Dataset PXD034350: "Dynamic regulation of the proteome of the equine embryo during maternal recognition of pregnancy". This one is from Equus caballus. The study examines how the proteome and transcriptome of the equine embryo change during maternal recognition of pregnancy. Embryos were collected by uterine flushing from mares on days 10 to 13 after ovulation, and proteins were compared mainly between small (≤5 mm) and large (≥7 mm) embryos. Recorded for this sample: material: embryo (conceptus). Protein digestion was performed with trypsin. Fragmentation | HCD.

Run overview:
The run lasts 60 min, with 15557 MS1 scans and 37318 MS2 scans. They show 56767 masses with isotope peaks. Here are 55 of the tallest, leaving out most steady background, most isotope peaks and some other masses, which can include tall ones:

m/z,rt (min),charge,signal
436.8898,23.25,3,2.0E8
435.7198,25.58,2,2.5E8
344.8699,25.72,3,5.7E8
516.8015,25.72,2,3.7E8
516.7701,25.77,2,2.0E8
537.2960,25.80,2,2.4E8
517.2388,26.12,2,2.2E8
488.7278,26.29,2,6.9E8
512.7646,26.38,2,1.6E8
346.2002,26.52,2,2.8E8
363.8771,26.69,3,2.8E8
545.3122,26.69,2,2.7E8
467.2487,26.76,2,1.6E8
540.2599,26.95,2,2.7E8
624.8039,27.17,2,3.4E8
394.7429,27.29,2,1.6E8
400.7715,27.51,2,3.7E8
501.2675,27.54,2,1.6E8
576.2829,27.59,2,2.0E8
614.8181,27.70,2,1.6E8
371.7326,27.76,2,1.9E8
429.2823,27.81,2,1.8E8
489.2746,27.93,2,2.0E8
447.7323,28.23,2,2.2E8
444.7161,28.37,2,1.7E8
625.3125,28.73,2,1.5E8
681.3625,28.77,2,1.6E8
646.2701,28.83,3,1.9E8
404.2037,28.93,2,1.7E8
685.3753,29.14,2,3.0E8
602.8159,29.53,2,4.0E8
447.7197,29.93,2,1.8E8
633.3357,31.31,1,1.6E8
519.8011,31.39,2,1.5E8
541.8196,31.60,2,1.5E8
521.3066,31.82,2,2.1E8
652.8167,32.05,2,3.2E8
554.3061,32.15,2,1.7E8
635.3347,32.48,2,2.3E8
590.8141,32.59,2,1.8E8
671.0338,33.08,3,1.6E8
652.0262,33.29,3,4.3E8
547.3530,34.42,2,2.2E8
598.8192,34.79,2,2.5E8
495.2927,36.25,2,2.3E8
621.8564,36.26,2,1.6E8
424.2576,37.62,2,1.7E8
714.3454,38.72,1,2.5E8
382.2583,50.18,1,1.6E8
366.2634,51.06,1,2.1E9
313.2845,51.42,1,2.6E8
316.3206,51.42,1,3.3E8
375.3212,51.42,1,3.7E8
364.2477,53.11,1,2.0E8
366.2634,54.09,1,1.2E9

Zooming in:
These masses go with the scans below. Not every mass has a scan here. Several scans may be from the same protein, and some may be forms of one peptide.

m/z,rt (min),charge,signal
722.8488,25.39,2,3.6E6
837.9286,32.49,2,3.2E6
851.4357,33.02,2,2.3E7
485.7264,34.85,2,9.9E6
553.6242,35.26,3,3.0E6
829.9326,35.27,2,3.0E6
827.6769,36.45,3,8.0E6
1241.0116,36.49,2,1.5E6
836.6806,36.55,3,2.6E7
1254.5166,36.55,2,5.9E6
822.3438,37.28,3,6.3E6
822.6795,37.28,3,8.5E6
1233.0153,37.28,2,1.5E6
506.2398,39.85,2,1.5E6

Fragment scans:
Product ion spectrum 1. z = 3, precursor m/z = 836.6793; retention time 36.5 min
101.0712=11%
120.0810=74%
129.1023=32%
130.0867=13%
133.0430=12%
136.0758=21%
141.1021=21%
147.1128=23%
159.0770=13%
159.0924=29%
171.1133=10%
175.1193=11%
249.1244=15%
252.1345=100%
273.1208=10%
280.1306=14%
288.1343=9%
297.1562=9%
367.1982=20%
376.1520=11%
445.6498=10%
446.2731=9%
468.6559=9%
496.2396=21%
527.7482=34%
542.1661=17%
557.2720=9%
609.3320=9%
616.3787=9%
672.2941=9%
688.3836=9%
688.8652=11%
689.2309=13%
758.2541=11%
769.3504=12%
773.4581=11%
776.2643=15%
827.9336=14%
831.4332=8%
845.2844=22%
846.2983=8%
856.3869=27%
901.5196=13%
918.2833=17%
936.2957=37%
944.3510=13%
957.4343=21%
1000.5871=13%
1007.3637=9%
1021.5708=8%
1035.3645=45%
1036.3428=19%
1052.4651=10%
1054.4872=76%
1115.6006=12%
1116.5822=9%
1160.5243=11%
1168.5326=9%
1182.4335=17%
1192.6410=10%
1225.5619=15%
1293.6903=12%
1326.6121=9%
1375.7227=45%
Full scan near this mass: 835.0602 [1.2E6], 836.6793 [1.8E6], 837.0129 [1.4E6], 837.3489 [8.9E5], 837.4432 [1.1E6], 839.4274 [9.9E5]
Proposed sequence: [Carbamyl]-MDHDFSC[Carbamidomethyl]VFTGNPTSC[Carbamidomethyl]IEGYK, fairly confident, 85%
Annotation:
101.0712=11% (n/a)
120.0810=74% (immonium F)
129.1023=32% (y1-18)
130.0867=13% (y1-17)
133.0430=12% (immonium C(cam))
136.0758=21% (immonium Y)
141.1021=21% (n/a)
147.1128=23% (y1)
159.0770=13% (TG internal)
159.0924=29% (n/a)
171.1133=10% (n/a)
175.1193=11% (n/a)
249.1244=15% (FT internal)
252.1345=100% (n/a)
273.1208=10% (TGN internal)
280.1306=14% (n/a)
288.1343=9% (n/a)
297.1562=9% (n/a)
367.1982=20% (y3)
376.1520=11% (n/a)
445.6498=10% (n/a)
446.2731=9% (n/a)
468.6559=9% (b7^2)
496.2396=21% (y4)
527.7482=34% (y9^2)
542.1661=17% (b4)
557.2720=9% (n/a)
609.3320=9% (y5)
616.3787=9% (n/a)
672.2941=9% (n/a)
688.3836=9% (n/a)
688.8652=11% (n/a)
689.2309=13% (b5)
758.2541=11% (b6-18)
769.3504=12% (y6)
773.4581=11% (n/a)
776.2643=15% (b6)
827.9336=14% (n/a)
831.4332=8% (n/a)
845.2844=22% (n/a)
846.2983=8% (n/a)
856.3869=27% (y7)
901.5196=13% (n/a)
918.2833=17% (b7-18)
936.2957=37% (b7)
944.3510=13% (n/a)
957.4343=21% (y8)
1000.5871=13% (n/a)
1007.3637=9% (n/a)
1021.5708=8% (n/a)
1035.3645=45% (b8)
1036.3428=19% (n/a)
1052.4651=10% (n/a)
1054.4872=76% (y9)
1115.6006=12% (n/a)
1116.5822=9% (n/a)
1160.5243=11% (n/a)
1168.5326=9% (y10)
1182.4335=17% (b9)
1192.6410=10% (n/a)
1225.5619=15% (y11)
1293.6903=12% (n/a)
1326.6121=9% (y12)
1375.7227=45% (n/a)

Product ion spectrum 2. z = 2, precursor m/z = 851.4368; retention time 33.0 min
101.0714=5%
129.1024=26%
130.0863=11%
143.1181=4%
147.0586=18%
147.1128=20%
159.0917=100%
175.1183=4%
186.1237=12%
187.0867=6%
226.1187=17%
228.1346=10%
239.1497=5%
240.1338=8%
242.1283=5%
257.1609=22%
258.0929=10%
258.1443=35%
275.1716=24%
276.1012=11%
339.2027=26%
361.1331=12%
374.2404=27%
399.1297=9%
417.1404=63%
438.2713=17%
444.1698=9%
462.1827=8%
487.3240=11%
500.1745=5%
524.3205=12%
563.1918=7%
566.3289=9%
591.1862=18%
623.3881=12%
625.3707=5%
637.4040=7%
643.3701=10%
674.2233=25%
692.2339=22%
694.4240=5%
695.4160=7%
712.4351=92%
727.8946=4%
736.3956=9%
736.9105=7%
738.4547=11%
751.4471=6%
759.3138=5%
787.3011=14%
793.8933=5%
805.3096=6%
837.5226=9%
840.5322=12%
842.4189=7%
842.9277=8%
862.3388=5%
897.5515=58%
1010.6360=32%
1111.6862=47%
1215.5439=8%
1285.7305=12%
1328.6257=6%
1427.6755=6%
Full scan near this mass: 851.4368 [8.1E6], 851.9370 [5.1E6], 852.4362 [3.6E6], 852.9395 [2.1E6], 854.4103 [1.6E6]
Proposed sequence: unassigned

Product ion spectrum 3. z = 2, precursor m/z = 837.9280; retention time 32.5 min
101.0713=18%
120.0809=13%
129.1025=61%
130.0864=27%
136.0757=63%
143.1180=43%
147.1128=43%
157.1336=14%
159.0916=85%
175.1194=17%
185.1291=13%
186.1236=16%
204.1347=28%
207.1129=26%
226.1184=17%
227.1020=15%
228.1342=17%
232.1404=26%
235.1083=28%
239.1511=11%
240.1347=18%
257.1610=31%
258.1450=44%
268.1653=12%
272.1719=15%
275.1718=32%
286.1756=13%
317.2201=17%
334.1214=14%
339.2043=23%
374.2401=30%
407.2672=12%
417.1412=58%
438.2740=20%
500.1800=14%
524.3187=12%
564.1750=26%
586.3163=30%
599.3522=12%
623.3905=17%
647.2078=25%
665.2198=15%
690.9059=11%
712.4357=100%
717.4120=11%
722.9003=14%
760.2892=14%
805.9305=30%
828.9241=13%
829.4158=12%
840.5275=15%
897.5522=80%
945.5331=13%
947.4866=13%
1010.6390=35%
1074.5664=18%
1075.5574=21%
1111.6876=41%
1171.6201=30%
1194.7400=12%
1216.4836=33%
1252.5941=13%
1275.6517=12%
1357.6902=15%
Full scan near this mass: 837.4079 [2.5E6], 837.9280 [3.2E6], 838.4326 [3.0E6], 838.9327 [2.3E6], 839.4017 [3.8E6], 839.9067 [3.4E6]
Proposed sequence: DDWM[Oxidation]TLGKPQIVQK, confident, 99%
Annotation:
101.0713=18% (immonium Q)
120.0809=13% (n/a)
129.1025=61% (y1-18)
130.0864=27% (y1-17)
136.0757=63% (n/a)
143.1180=43% (n/a)
147.1128=43% (y1)
157.1336=14% (n/a)
159.0916=85% (immonium W)
175.1194=17% (n/a)
185.1291=13% (n/a)
186.1236=16% (GK internal)
204.1347=28% (n/a)
207.1129=26% (n/a)
226.1184=17% (PQ internal)
227.1020=15% (n/a)
228.1342=17% (VQ internal)
232.1404=26% (n/a)
235.1083=28% (n/a)
239.1511=11% (n/a)
240.1347=18% (n/a)
257.1610=31% (y2-18)
258.1450=44% (y2-17)
268.1653=12% (n/a)
272.1719=15% (n/a)
275.1718=32% (y2)
286.1756=13% (n/a)
317.2201=17% (n/a)
334.1214=14% (WM[Oxidation] internal)
339.2043=23% (PQI internal)
374.2401=30% (y3)
407.2672=12% (n/a)
417.1412=58% (b3)
438.2740=20% (PQIV internal)
500.1800=14% (b4-64)
524.3187=12% (n/a)
564.1750=26% (b4)
586.3163=30% (n/a)
599.3522=12% (n/a)
623.3905=17% (n/a)
647.2078=25% (b5-18)
665.2198=15% (b5)
690.9059=11% (y12-64^2)
712.4357=100% (y6)
717.4120=11% (n/a)
722.9003=14% (y12^2)
760.2892=14% (b6-18)
805.9305=30% (parent-64^2)
828.9241=13% (parent-18^2)
829.4158=12% (parent-17^2)
840.5275=15% (y7)
897.5522=80% (y8)
945.5331=13% (n/a)
947.4866=13% (n/a)
1010.6390=35% (y9)
1074.5664=18% (n/a)
1075.5574=21% (n/a)
1111.6876=41% (y10)
1171.6201=30% (n/a)
1194.7400=12% (n/a)
1216.4836=33% (n/a)
1252.5941=13% (n/a)
1275.6517=12% (n/a)
1357.6902=15% (n/a)

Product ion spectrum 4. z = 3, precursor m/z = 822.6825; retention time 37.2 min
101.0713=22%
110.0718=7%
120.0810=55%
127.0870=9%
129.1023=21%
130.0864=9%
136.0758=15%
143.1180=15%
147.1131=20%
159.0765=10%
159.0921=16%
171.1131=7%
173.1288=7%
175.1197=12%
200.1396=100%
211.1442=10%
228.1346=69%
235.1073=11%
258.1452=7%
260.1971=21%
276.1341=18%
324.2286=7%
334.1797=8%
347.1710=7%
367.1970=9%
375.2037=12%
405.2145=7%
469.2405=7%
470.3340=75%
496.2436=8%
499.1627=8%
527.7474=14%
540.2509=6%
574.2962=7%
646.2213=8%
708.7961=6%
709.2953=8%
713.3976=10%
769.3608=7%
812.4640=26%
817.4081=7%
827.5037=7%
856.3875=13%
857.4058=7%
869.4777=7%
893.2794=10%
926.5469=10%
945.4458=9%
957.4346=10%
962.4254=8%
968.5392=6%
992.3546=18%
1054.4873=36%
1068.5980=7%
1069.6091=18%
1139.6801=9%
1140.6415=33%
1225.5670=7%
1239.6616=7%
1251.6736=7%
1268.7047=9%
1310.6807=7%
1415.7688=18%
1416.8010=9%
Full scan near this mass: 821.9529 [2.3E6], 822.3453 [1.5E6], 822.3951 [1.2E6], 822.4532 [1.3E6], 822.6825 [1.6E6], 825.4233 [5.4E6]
Proposed sequence: MDHDFSC[Carbamidomethyl]VFTGNPTSC[Carbamidomethyl]IEGYK selected as M+1, confident, 99%
Annotation:
101.0713=22% (n/a)
110.0718=7% (immonium H)
120.0810=55% (immonium F)
127.0870=9% (n/a)
129.1023=21% (y1-18)
130.0864=9% (y1-17)
136.0758=15% (immonium Y)
143.1180=15% (n/a)
147.1131=20% (y1)
159.0765=10% (n/a)
159.0921=16% (n/a)
171.1131=7% (n/a)
173.1288=7% (n/a)
175.1197=12% (n/a)
200.1396=100% (n/a)
211.1442=10% (n/a)
228.1346=69% (n/a)
235.1073=11% (n/a)
258.1452=7% (n/a)
260.1971=21% (n/a)
276.1341=18% (n/a)
324.2286=7% (n/a)
334.1797=8% (n/a)
347.1710=7% (n/a)
367.1970=9% (y3)
375.2037=12% (n/a)
405.2145=7% (VFTG internal)
469.2405=7% (n/a)
470.3340=75% (n/a)
496.2436=8% (y4)
499.1627=8% (b4)
527.7474=14% (y9^2)
540.2509=6% (n/a)
574.2962=7% (n/a)
646.2213=8% (b5)
708.7961=6% (n/a)
709.2953=8% (n/a)
713.3976=10% (n/a)
769.3608=7% (y6)
812.4640=26% (n/a)
817.4081=7% (n/a)
827.5037=7% (n/a)
856.3875=13% (y7)
857.4058=7% (n/a)
869.4777=7% (n/a)
893.2794=10% (b7)
926.5469=10% (n/a)
945.4458=9% (n/a)
957.4346=10% (y8)
962.4254=8% (n/a)
968.5392=6% (n/a)
992.3546=18% (b8)
1054.4873=36% (y9)
1068.5980=7% (n/a)
1069.6091=18% (n/a)
1139.6801=9% (n/a)
1140.6415=33% (n/a)
1225.5670=7% (y11)
1239.6616=7% (n/a)
1251.6736=7% (n/a)
1268.7047=9% (n/a)
1310.6807=7% (n/a)
1415.7688=18% (n/a)
1416.8010=9% (n/a)

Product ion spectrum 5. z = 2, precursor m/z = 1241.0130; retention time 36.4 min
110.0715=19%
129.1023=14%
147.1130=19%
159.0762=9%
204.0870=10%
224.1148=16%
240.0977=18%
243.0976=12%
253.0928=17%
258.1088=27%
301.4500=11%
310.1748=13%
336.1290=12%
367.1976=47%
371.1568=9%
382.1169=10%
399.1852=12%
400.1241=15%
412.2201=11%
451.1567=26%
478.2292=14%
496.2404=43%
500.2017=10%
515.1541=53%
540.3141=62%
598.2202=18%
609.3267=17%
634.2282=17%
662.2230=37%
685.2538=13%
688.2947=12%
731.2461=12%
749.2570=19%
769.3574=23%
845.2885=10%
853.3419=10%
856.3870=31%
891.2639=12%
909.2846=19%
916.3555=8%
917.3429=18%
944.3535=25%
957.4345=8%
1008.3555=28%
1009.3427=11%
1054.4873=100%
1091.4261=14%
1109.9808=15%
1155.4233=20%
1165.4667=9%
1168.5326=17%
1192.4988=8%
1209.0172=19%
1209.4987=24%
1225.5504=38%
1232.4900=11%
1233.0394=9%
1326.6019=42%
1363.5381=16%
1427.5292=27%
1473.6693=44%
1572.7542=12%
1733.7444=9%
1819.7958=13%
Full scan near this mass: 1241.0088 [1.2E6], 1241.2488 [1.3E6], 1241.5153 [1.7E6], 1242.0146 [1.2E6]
Relative to scan 1, the neutral mass is about 27.00 Da lighter. Shared peaks include that scan's y5, y6, y7, y8, y9, y10, y11 and y12. Moved by the same mass: scan 1's b4 to 515.1541, b5 to 662.2230, b6 to 749.2570, b7 to 909.2846, b8 to 1008.3555.
Proposed sequence: M[Oxidation]DHDFSC[Carbamidomethyl]VFTGNPTSC[Carbamidomethyl]IEGYK, confident, 98%
Annotation:
110.0715=19% (immonium H)
129.1023=14% (y1-18)
147.1130=19% (y1)
159.0762=9% (TG internal)
204.0870=10% (n/a)
224.1148=16% (n/a)
240.0977=18% (n/a)
243.0976=12% (n/a)
253.0928=17% (DH internal)
258.1088=27% (n/a)
301.4500=11% (n/a)
310.1748=13% (y2)
336.1290=12% (b3-64)
367.1976=47% (y3)
371.1568=9% (n/a)
382.1169=10% (b3-18)
399.1852=12% (n/a)
400.1241=15% (b3)
412.2201=11% (n/a)
451.1567=26% (b4-64)
478.2292=14% (y4-18)
496.2404=43% (y4)
500.2017=10% (n/a)
515.1541=53% (b4)
540.3141=62% (n/a)
598.2202=18% (n/a)
609.3267=17% (y5)
634.2282=17% (a5)
662.2230=37% (b5)
685.2538=13% (b6-64)
688.2947=12% (PTSC[Carbamidomethyl]IE internal)
731.2461=12% (b6-18)
749.2570=19% (b6)
769.3574=23% (y6)
845.2885=10% (b7-64)
853.3419=10% (n/a)
856.3870=31% (y7)
891.2639=12% (n/a)
909.2846=19% (b7)
916.3555=8% (n/a)
917.3429=18% (n/a)
944.3535=25% (b8-64)
957.4345=8% (y8)
1008.3555=28% (b8)
1009.3427=11% (n/a)
1054.4873=100% (y9)
1091.4261=14% (b9-64)
1109.9808=15% (y19^2)
1155.4233=20% (b9)
1165.4667=9% (n/a)
1168.5326=17% (y10)
1192.4988=8% (n/a)
1209.0172=19% (parent-64^2)
1209.4987=24% (n/a)
1225.5504=38% (y11)
1232.4900=11% (parent-17^2)
1233.0394=9% (n/a)
1326.6019=42% (y12)
1363.5381=16% (b12-64)
1427.5292=27% (b12)
1473.6693=44% (y13)
1572.7542=12% (n/a)
1733.7444=9% (n/a)
1819.7958=13% (y16)

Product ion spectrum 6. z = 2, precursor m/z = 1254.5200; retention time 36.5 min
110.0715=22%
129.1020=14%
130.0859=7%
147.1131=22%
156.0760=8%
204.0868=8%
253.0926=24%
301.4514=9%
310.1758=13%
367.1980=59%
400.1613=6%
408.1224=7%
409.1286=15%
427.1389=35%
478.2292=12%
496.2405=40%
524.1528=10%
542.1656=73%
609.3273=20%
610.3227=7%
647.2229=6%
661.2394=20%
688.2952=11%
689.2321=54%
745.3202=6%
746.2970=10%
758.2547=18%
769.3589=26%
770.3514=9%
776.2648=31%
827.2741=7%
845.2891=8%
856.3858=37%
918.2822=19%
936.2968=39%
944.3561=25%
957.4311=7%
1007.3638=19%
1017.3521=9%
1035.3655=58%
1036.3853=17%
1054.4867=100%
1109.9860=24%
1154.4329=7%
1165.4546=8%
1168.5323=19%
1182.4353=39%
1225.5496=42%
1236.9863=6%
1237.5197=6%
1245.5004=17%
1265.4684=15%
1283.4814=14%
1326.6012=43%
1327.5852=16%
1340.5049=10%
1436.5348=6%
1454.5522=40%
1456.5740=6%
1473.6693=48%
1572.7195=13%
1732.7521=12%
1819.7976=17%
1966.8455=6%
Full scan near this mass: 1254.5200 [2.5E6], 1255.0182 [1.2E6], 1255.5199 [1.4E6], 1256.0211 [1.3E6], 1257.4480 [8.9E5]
Same neutral mass as scan 1, in a different charge state and at about the same time. The peaks in common include that scan's y5, y6, y7, y8, y9, y10, y11 and y12.
Proposed sequence: [Carbamyl]-MDHDFSC[Carbamidomethyl]VFTGNPTSC[Carbamidomethyl]IEGYK, fairly confident, 90%
Annotation:
110.0715=22% (immonium H)
129.1020=14% (y1-18)
130.0859=7% (y1-17)
147.1131=22% (y1)
156.0760=8% (n/a)
204.0868=8% (n/a)
253.0926=24% (DH internal)
301.4514=9% (n/a)
310.1758=13% (y2)
367.1980=59% (y3)
400.1613=6% (HDF internal)
408.1224=7% (n/a)
409.1286=15% (b3-18)
427.1389=35% (b3)
478.2292=12% (y4-18)
496.2405=40% (y4)
524.1528=10% (b4-18)
542.1656=73% (b4)
609.3273=20% (y5)
610.3227=7% (n/a)
647.2229=6% (n/a)
661.2394=20% (a5)
688.2952=11% (PTSC[Carbamidomethyl]IE internal)
689.2321=54% (b5)
745.3202=6% (n/a)
746.2970=10% (n/a)
758.2547=18% (b6-18)
769.3589=26% (y6)
770.3514=9% (n/a)
776.2648=31% (b6)
827.2741=7% (n/a)
845.2891=8% (n/a)
856.3858=37% (y7)
918.2822=19% (b7-18)
936.2968=39% (b7)
944.3561=25% (n/a)
957.4311=7% (y8)
1007.3638=19% (a8)
1017.3521=9% (b8-18)
1035.3655=58% (b8)
1036.3853=17% (n/a)
1054.4867=100% (y9)
1109.9860=24% (y19^2)
1154.4329=7% (a9)
1165.4546=8% (n/a)
1168.5323=19% (y10)
1182.4353=39% (b9)
1225.5496=42% (y11)
1236.9863=6% (n/a)
1237.5197=6% (n/a)
1245.5004=17% (parent-18^2)
1265.4684=15% (b10-18)
1283.4814=14% (b10)
1326.6012=43% (y12)
1327.5852=16% (n/a)
1340.5049=10% (b11)
1436.5348=6% (b12-18)
1454.5522=40% (b12)
1456.5740=6% (n/a)
1473.6693=48% (y13)
1572.7195=13% (y14)
1732.7521=12% (y15)
1819.7976=17% (y16)
1966.8455=6% (n/a)

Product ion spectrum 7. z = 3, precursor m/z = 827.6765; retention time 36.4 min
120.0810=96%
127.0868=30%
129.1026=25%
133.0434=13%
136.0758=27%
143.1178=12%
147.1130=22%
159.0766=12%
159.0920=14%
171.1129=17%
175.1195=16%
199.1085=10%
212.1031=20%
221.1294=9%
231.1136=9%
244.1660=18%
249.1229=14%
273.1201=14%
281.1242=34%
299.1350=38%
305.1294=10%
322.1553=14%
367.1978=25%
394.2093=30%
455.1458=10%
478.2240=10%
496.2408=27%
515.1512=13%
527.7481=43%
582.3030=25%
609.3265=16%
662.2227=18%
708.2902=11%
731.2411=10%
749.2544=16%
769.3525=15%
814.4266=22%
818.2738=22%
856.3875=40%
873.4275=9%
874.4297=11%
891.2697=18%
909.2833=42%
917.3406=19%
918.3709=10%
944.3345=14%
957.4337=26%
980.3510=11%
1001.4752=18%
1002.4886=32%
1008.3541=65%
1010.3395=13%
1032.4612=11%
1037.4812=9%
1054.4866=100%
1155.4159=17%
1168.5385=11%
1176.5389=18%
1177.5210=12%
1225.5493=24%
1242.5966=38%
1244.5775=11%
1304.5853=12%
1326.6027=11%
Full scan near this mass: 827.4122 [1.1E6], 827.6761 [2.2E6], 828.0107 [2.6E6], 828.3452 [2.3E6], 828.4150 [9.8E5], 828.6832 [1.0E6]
Same neutral mass as scan 5, at another charge and at about the same time. The peaks in common include scan 5's y5, y6, y7, y8, y9, y10, y11 and y12.
Proposed sequence: M[Oxidation]DHDFSC[Carbamidomethyl]VFTGNPTSC[Carbamidomethyl]IEGYK, confident, 98%
Annotation:
120.0810=96% (immonium F)
127.0868=30% (n/a)
129.1026=25% (y1-18)
133.0434=13% (immonium C(cam))
136.0758=27% (immonium Y)
143.1178=12% (n/a)
147.1130=22% (y1)
159.0766=12% (TG internal)
159.0920=14% (n/a)
171.1129=17% (PT-28 internal)
175.1195=16% (n/a)
199.1085=10% (PT internal)
212.1031=20% (NP internal)
221.1294=9% (FT-28 internal)
231.1136=9% (FT-18 internal)
244.1660=18% (n/a)
249.1229=14% (FT internal)
273.1201=14% (TGN internal)
281.1242=34% (n/a)
299.1350=38% (n/a)
305.1294=10% (n/a)
322.1553=14% (n/a)
367.1978=25% (y3)
394.2093=30% (n/a)
455.1458=10% (b7^2)
478.2240=10% (y4-18)
496.2408=27% (y4)
515.1512=13% (b4)
527.7481=43% (y9^2)
582.3030=25% (n/a)
609.3265=16% (y5)
662.2227=18% (b5)
708.2902=11% (n/a)
731.2411=10% (b6-18)
749.2544=16% (b6)
769.3525=15% (y6)
814.4266=22% (n/a)
818.2738=22% (n/a)
856.3875=40% (y7)
873.4275=9% (n/a)
874.4297=11% (n/a)
891.2697=18% (b7-18)
909.2833=42% (b7)
917.3406=19% (n/a)
918.3709=10% (n/a)
944.3345=14% (n/a)
957.4337=26% (y8)
980.3510=11% (n/a)
1001.4752=18% (n/a)
1002.4886=32% (n/a)
1008.3541=65% (b8)
1010.3395=13% (n/a)
1032.4612=11% (n/a)
1037.4812=9% (n/a)
1054.4866=100% (y9)
1155.4159=17% (b9)
1168.5385=11% (y10)
1176.5389=18% (n/a)
1177.5210=12% (n/a)
1225.5493=24% (y11)
1242.5966=38% (n/a)
1244.5775=11% (n/a)
1304.5853=12% (n/a)
1326.6027=11% (y12)

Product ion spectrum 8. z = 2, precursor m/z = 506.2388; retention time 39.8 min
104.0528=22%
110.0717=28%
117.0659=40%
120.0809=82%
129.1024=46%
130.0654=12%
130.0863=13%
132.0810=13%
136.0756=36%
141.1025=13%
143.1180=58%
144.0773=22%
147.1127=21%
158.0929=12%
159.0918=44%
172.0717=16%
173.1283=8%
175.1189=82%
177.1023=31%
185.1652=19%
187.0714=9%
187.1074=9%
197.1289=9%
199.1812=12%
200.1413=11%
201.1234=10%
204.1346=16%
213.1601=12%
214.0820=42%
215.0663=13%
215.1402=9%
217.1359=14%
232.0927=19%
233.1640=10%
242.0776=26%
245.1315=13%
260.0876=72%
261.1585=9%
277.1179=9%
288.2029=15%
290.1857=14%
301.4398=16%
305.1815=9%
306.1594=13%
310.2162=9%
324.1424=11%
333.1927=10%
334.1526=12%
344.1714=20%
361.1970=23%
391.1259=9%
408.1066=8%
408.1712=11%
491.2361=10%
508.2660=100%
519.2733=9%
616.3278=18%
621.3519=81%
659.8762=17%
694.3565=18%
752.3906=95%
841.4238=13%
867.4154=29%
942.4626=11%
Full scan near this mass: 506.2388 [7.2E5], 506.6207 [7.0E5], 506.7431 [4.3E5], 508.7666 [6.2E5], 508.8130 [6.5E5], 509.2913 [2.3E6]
Proposed sequence: [Carbamidomethyl]-SDMIFWR, fairly confident, 85%
Annotation:
104.0528=22% (immonium M)
110.0717=28% (n/a)
117.0659=40% (a1)
120.0809=82% (immonium F)
129.1024=46% (n/a)
130.0654=12% (n/a)
130.0863=13% (n/a)
132.0810=13% (n/a)
136.0756=36% (n/a)
141.1025=13% (n/a)
143.1180=58% (n/a)
144.0773=22% (n/a)
147.1127=21% (n/a)
158.0929=12% (y1-17)
159.0918=44% (immonium W)
172.0717=16% (n/a)
173.1283=8% (n/a)
175.1189=82% (y1)
177.1023=31% (n/a)
185.1652=19% (n/a)
187.0714=9% (n/a)
187.1074=9% (n/a)
197.1289=9% (n/a)
199.1812=12% (n/a)
200.1413=11% (n/a)
201.1234=10% (n/a)
204.1346=16% (n/a)
213.1601=12% (n/a)
214.0820=42% (n/a)
215.0663=13% (n/a)
215.1402=9% (n/a)
217.1359=14% (MI-28 internal)
232.0927=19% (a2)
233.1640=10% (IF-28 internal)
242.0776=26% (b2-18)
245.1315=13% (MI internal)
260.0876=72% (b2)
261.1585=9% (IF internal)
277.1179=9% (n/a)
288.2029=15% (n/a)
290.1857=14% (n/a)
301.4398=16% (n/a)
305.1815=9% (n/a)
306.1594=13% (FW-28 internal)
310.2162=9% (n/a)
324.1424=11% (n/a)
333.1927=10% (n/a)
334.1526=12% (FW internal)
344.1714=20% (y2-17)
361.1970=23% (y2)
391.1259=9% (b3)
408.1066=8% (n/a)
408.1712=11% (n/a)
491.2361=10% (y3-17)
508.2660=100% (y3)
519.2733=9% (n/a)
616.3278=18% (n/a)
621.3519=81% (y4)
659.8762=17% (n/a)
694.3565=18% (n/a)
752.3906=95% (y5)
841.4238=13% (n/a)
867.4154=29% (y6)
942.4626=11% (n/a)

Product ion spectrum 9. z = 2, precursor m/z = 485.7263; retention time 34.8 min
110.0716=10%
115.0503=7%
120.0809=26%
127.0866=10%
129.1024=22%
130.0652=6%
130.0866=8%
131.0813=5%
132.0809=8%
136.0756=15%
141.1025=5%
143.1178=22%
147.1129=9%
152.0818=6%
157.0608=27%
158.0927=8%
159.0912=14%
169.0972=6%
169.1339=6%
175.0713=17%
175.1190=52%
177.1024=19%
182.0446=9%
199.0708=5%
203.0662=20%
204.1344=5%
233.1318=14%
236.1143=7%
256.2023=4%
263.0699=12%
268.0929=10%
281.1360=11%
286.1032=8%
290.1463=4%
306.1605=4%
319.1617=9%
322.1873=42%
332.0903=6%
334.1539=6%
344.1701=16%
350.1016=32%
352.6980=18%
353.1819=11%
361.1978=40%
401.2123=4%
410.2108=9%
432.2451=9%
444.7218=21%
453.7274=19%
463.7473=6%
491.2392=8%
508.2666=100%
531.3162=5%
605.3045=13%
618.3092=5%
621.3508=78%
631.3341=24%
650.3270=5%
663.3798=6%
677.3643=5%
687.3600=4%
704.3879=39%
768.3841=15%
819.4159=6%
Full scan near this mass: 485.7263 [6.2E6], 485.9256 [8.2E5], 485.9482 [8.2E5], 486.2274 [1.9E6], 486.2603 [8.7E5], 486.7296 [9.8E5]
Relative to scan 8, this peptide measures about 41.03 Da lighter. Recurring here: that scan's y1, y2, y3 and y4. Moved by the same mass: scan 8's b3 to 350.1016.
Proposed sequence: SDM[Oxidation]IFWR, confident, 99%
Annotation:
110.0716=10% (n/a)
115.0503=7% (n/a)
120.0809=26% (immonium F)
127.0866=10% (n/a)
129.1024=22% (n/a)
130.0652=6% (n/a)
130.0866=8% (n/a)
131.0813=5% (n/a)
132.0809=8% (n/a)
136.0756=15% (n/a)
141.1025=5% (n/a)
143.1178=22% (n/a)
147.1129=9% (n/a)
152.0818=6% (n/a)
157.0608=27% (n/a)
158.0927=8% (y1-17)
159.0912=14% (immonium W)
169.0972=6% (n/a)
169.1339=6% (n/a)
175.0713=17% (a2)
175.1190=52% (y1)
177.1024=19% (n/a)
182.0446=9% (n/a)
199.0708=5% (n/a)
203.0662=20% (b2)
204.1344=5% (n/a)
233.1318=14% (n/a)
236.1143=7% (n/a)
256.2023=4% (n/a)
263.0699=12% (DM[Oxidation] internal)
268.0929=10% (n/a)
281.1360=11% (n/a)
286.1032=8% (b3-64)
290.1463=4% (n/a)
306.1605=4% (FW-28 internal)
319.1617=9% (n/a)
322.1873=42% (n/a)
332.0903=6% (b3-18)
334.1539=6% (FW internal)
344.1701=16% (y2-17)
350.1016=32% (b3)
352.6980=18% (n/a)
353.1819=11% (n/a)
361.1978=40% (y2)
401.2123=4% (n/a)
410.2108=9% (n/a)
432.2451=9% (n/a)
444.7218=21% (n/a)
453.7274=19% (parent-64^2)
463.7473=6% (n/a)
491.2392=8% (y3-17)
508.2666=100% (y3)
531.3162=5% (n/a)
605.3045=13% (n/a)
618.3092=5% (n/a)
621.3508=78% (y4)
631.3341=24% (n/a)
650.3270=5% (n/a)
663.3798=6% (n/a)
677.3643=5% (n/a)
687.3600=4% (n/a)
704.3879=39% (y5-64)
768.3841=15% (y5)
819.4159=6% (y6-64)

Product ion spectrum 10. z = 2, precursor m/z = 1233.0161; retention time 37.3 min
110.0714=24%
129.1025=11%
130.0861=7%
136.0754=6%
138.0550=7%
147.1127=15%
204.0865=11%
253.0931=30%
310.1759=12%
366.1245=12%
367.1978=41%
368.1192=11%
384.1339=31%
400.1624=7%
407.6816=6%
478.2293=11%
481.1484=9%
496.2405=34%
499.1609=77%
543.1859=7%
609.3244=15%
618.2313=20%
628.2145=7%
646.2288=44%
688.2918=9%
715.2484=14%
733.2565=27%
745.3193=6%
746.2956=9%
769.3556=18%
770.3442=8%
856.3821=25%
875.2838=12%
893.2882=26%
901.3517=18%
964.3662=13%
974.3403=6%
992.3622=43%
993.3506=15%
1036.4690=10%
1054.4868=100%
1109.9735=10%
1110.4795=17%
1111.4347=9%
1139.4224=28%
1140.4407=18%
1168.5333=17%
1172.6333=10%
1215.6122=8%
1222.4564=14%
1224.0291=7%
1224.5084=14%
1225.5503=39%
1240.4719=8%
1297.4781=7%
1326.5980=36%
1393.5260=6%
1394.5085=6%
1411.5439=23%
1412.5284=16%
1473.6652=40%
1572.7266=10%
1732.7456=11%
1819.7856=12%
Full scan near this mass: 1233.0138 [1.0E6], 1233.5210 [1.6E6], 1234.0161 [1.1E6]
Compared with scan 7, this peptide measures about 15.99 Da lighter. The peaks in common include scan 7's y4, y5, y6, y7, y9, y10, y11 and y12. Moved by the same mass: scan 7's b4 to 499.1609, b5 to 646.2288, b6 to 733.2565, b7 to 893.2882, b8 to 992.3622.
Proposed sequence: MDHDFSC[Carbamidomethyl]VFTGNPTSC[Carbamidomethyl]IEGYK, confident, 99%
Annotation:
110.0714=24% (immonium H)
129.1025=11% (y1-18)
130.0861=7% (y1-17)
136.0754=6% (immonium Y)
138.0550=7% (n/a)
147.1127=15% (y1)
204.0865=11% (n/a)
253.0931=30% (DH internal)
310.1759=12% (y2)
366.1245=12% (b3-18)
367.1978=41% (y3)
368.1192=11% (DHD internal)
384.1339=31% (b3)
400.1624=7% (HDF internal)
407.6816=6% (n/a)
478.2293=11% (y4-18)
481.1484=9% (b4-18)
496.2405=34% (y4)
499.1609=77% (b4)
543.1859=7% (n/a)
609.3244=15% (y5)
618.2313=20% (a5)
628.2145=7% (b5-18)
646.2288=44% (b5)
688.2918=9% (PTSC[Carbamidomethyl]IE internal)
715.2484=14% (b6-18)
733.2565=27% (b6)
745.3193=6% (n/a)
746.2956=9% (b13-17^2)
769.3556=18% (y6)
770.3442=8% (n/a)
856.3821=25% (y7)
875.2838=12% (b7-18)
893.2882=26% (b7)
901.3517=18% (n/a)
964.3662=13% (a8)
974.3403=6% (b8-18)
992.3622=43% (b8)
993.3506=15% (n/a)
1036.4690=10% (y9-18)
1054.4868=100% (y9)
1109.9735=10% (y19^2)
1110.4795=17% (y19^2 iso1)
1111.4347=9% (a9)
1139.4224=28% (b9)
1140.4407=18% (n/a)
1168.5333=17% (y10)
1172.6333=10% (n/a)
1215.6122=8% (n/a)
1222.4564=14% (b10-18)
1224.0291=7% (n/a)
1224.5084=14% (parent-17^2)
1225.5503=39% (y11)
1240.4719=8% (b10)
1297.4781=7% (b11)
1326.5980=36% (y12)
1393.5260=6% (b12-18)
1394.5085=6% (b12-17)
1411.5439=23% (b12)
1412.5284=16% (n/a)
1473.6652=40% (y13)
1572.7266=10% (y14)
1732.7456=11% (y15)
1819.7856=12% (y16)

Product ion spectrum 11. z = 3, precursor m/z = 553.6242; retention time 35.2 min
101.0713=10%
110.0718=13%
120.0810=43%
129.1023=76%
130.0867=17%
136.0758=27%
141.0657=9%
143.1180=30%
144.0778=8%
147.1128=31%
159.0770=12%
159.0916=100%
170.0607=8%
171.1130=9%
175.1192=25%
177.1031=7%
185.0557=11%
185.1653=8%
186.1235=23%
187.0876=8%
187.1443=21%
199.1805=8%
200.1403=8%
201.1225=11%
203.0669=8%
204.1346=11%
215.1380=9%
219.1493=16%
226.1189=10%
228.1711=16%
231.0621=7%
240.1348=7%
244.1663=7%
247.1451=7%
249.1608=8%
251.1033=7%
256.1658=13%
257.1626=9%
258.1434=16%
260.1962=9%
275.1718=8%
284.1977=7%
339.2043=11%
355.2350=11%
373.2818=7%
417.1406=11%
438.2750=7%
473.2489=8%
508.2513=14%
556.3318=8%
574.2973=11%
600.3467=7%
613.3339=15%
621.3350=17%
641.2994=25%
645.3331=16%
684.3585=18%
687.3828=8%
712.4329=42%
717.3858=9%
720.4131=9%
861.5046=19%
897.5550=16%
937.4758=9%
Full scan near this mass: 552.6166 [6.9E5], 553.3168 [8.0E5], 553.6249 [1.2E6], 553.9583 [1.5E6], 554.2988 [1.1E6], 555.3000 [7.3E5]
Relative to scan 3, the neutral mass is about 15.99 Da lighter. The peaks in common include scan 3's b3, y1, y2, y6 and y8.
Proposed sequence: DDWMTLGKPQIVQK, confident, 99%
Annotation:
101.0713=10% (immonium Q)
110.0718=13% (n/a)
120.0810=43% (n/a)
129.1023=76% (y1-18)
130.0867=17% (y1-17)
136.0758=27% (n/a)
141.0657=9% (n/a)
143.1180=30% (n/a)
144.0778=8% (n/a)
147.1128=31% (y1)
159.0770=12% (n/a)
159.0916=100% (immonium W)
170.0607=8% (n/a)
171.1130=9% (n/a)
175.1192=25% (n/a)
177.1031=7% (n/a)
185.0557=11% (n/a)
185.1653=8% (n/a)
186.1235=23% (n/a)
187.0876=8% (n/a)
187.1443=21% (n/a)
199.1805=8% (n/a)
200.1403=8% (n/a)
201.1225=11% (n/a)
203.0669=8% (a2)
204.1346=11% (n/a)
215.1380=9% (n/a)
219.1493=16% (n/a)
226.1189=10% (n/a)
228.1711=16% (n/a)
231.0621=7% (b2)
240.1348=7% (n/a)
244.1663=7% (y4^2)
247.1451=7% (n/a)
249.1608=8% (n/a)
251.1033=7% (n/a)
256.1658=13% (n/a)
257.1626=9% (y2-18)
258.1434=16% (y2-17)
260.1962=9% (n/a)
275.1718=8% (y2)
284.1977=7% (n/a)
339.2043=11% (PQI internal)
355.2350=11% (n/a)
373.2818=7% (n/a)
417.1406=11% (b3)
438.2750=7% (PQIV internal)
473.2489=8% (n/a)
508.2513=14% (n/a)
556.3318=8% (n/a)
574.2973=11% (n/a)
600.3467=7% (n/a)
613.3339=15% (n/a)
621.3350=17% (n/a)
641.2994=25% (n/a)
645.3331=16% (n/a)
684.3585=18% (n/a)
687.3828=8% (n/a)
712.4329=42% (y6)
717.3858=9% (n/a)
720.4131=9% (n/a)
861.5046=19% (n/a)
897.5550=16% (y8)
937.4758=9% (n/a)

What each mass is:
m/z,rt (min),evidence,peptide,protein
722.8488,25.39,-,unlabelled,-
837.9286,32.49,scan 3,DDWM[Oxidation]TLGKPQIVQK,Uncharacterized protein (A0A9L0RG39)
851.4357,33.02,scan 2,unlabelled,-
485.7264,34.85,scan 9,SDM[Oxidation]IFWR,Uncharacterized protein (A0A9L0RG39)
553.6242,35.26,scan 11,DDWMTLGKPQIVQK,Uncharacterized protein (A0A9L0RG39)
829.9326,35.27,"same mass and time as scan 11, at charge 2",DDWMTLGKPQIVQK,Uncharacterized protein (A0A9L0RG39)
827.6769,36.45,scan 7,M[Oxidation]DHDFSC[Carbamidomethyl]VFTGNPTSC[Carbamidomethyl]IEGYK,Uncharacterized protein (A0A9L0RG39)
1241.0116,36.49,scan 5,M[Oxidation]DHDFSC[Carbamidomethyl]VFTGNPTSC[Carbamidomethyl]IEGYK,Uncharacterized protein (A0A9L0RG39)
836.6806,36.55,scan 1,[Carbamyl]-MDHDFSC[Carbamidomethyl]VFTGNPTSC[Carbamidomethyl]IEGYK,Uncharacterized protein (A0A9L0RG39)
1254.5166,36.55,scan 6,[Carbamyl]-MDHDFSC[Carbamidomethyl]VFTGNPTSC[Carbamidomethyl]IEGYK,Uncharacterized protein (A0A9L0RG39)
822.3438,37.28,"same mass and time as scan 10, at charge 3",MDHDFSC[Carbamidomethyl]VFTGNPTSC[Carbamidomethyl]IEGYK,Uncharacterized protein (A0A9L0RG39)
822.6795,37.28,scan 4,MDHDFSC[Carbamidomethyl]VFTGNPTSC[Carbamidomethyl]IEGYK selected as M+1,Uncharacterized protein (A0A9L0RG39)
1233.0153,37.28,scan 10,MDHDFSC[Carbamidomethyl]VFTGNPTSC[Carbamidomethyl]IEGYK,Uncharacterized protein (A0A9L0RG39)
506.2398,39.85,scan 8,[Carbamidomethyl]-SDMIFWR,Uncharacterized protein (A0A9L0RG39)

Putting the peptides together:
- Scans 1, 3, 4, 5, 6, 7, 8, 9, 10 and 11: 3 peptides of Uncharacterized protein (LOC102148236, A0A9L0RG39). These scans cover residues 38-51 and 91-118 of its 394 residues.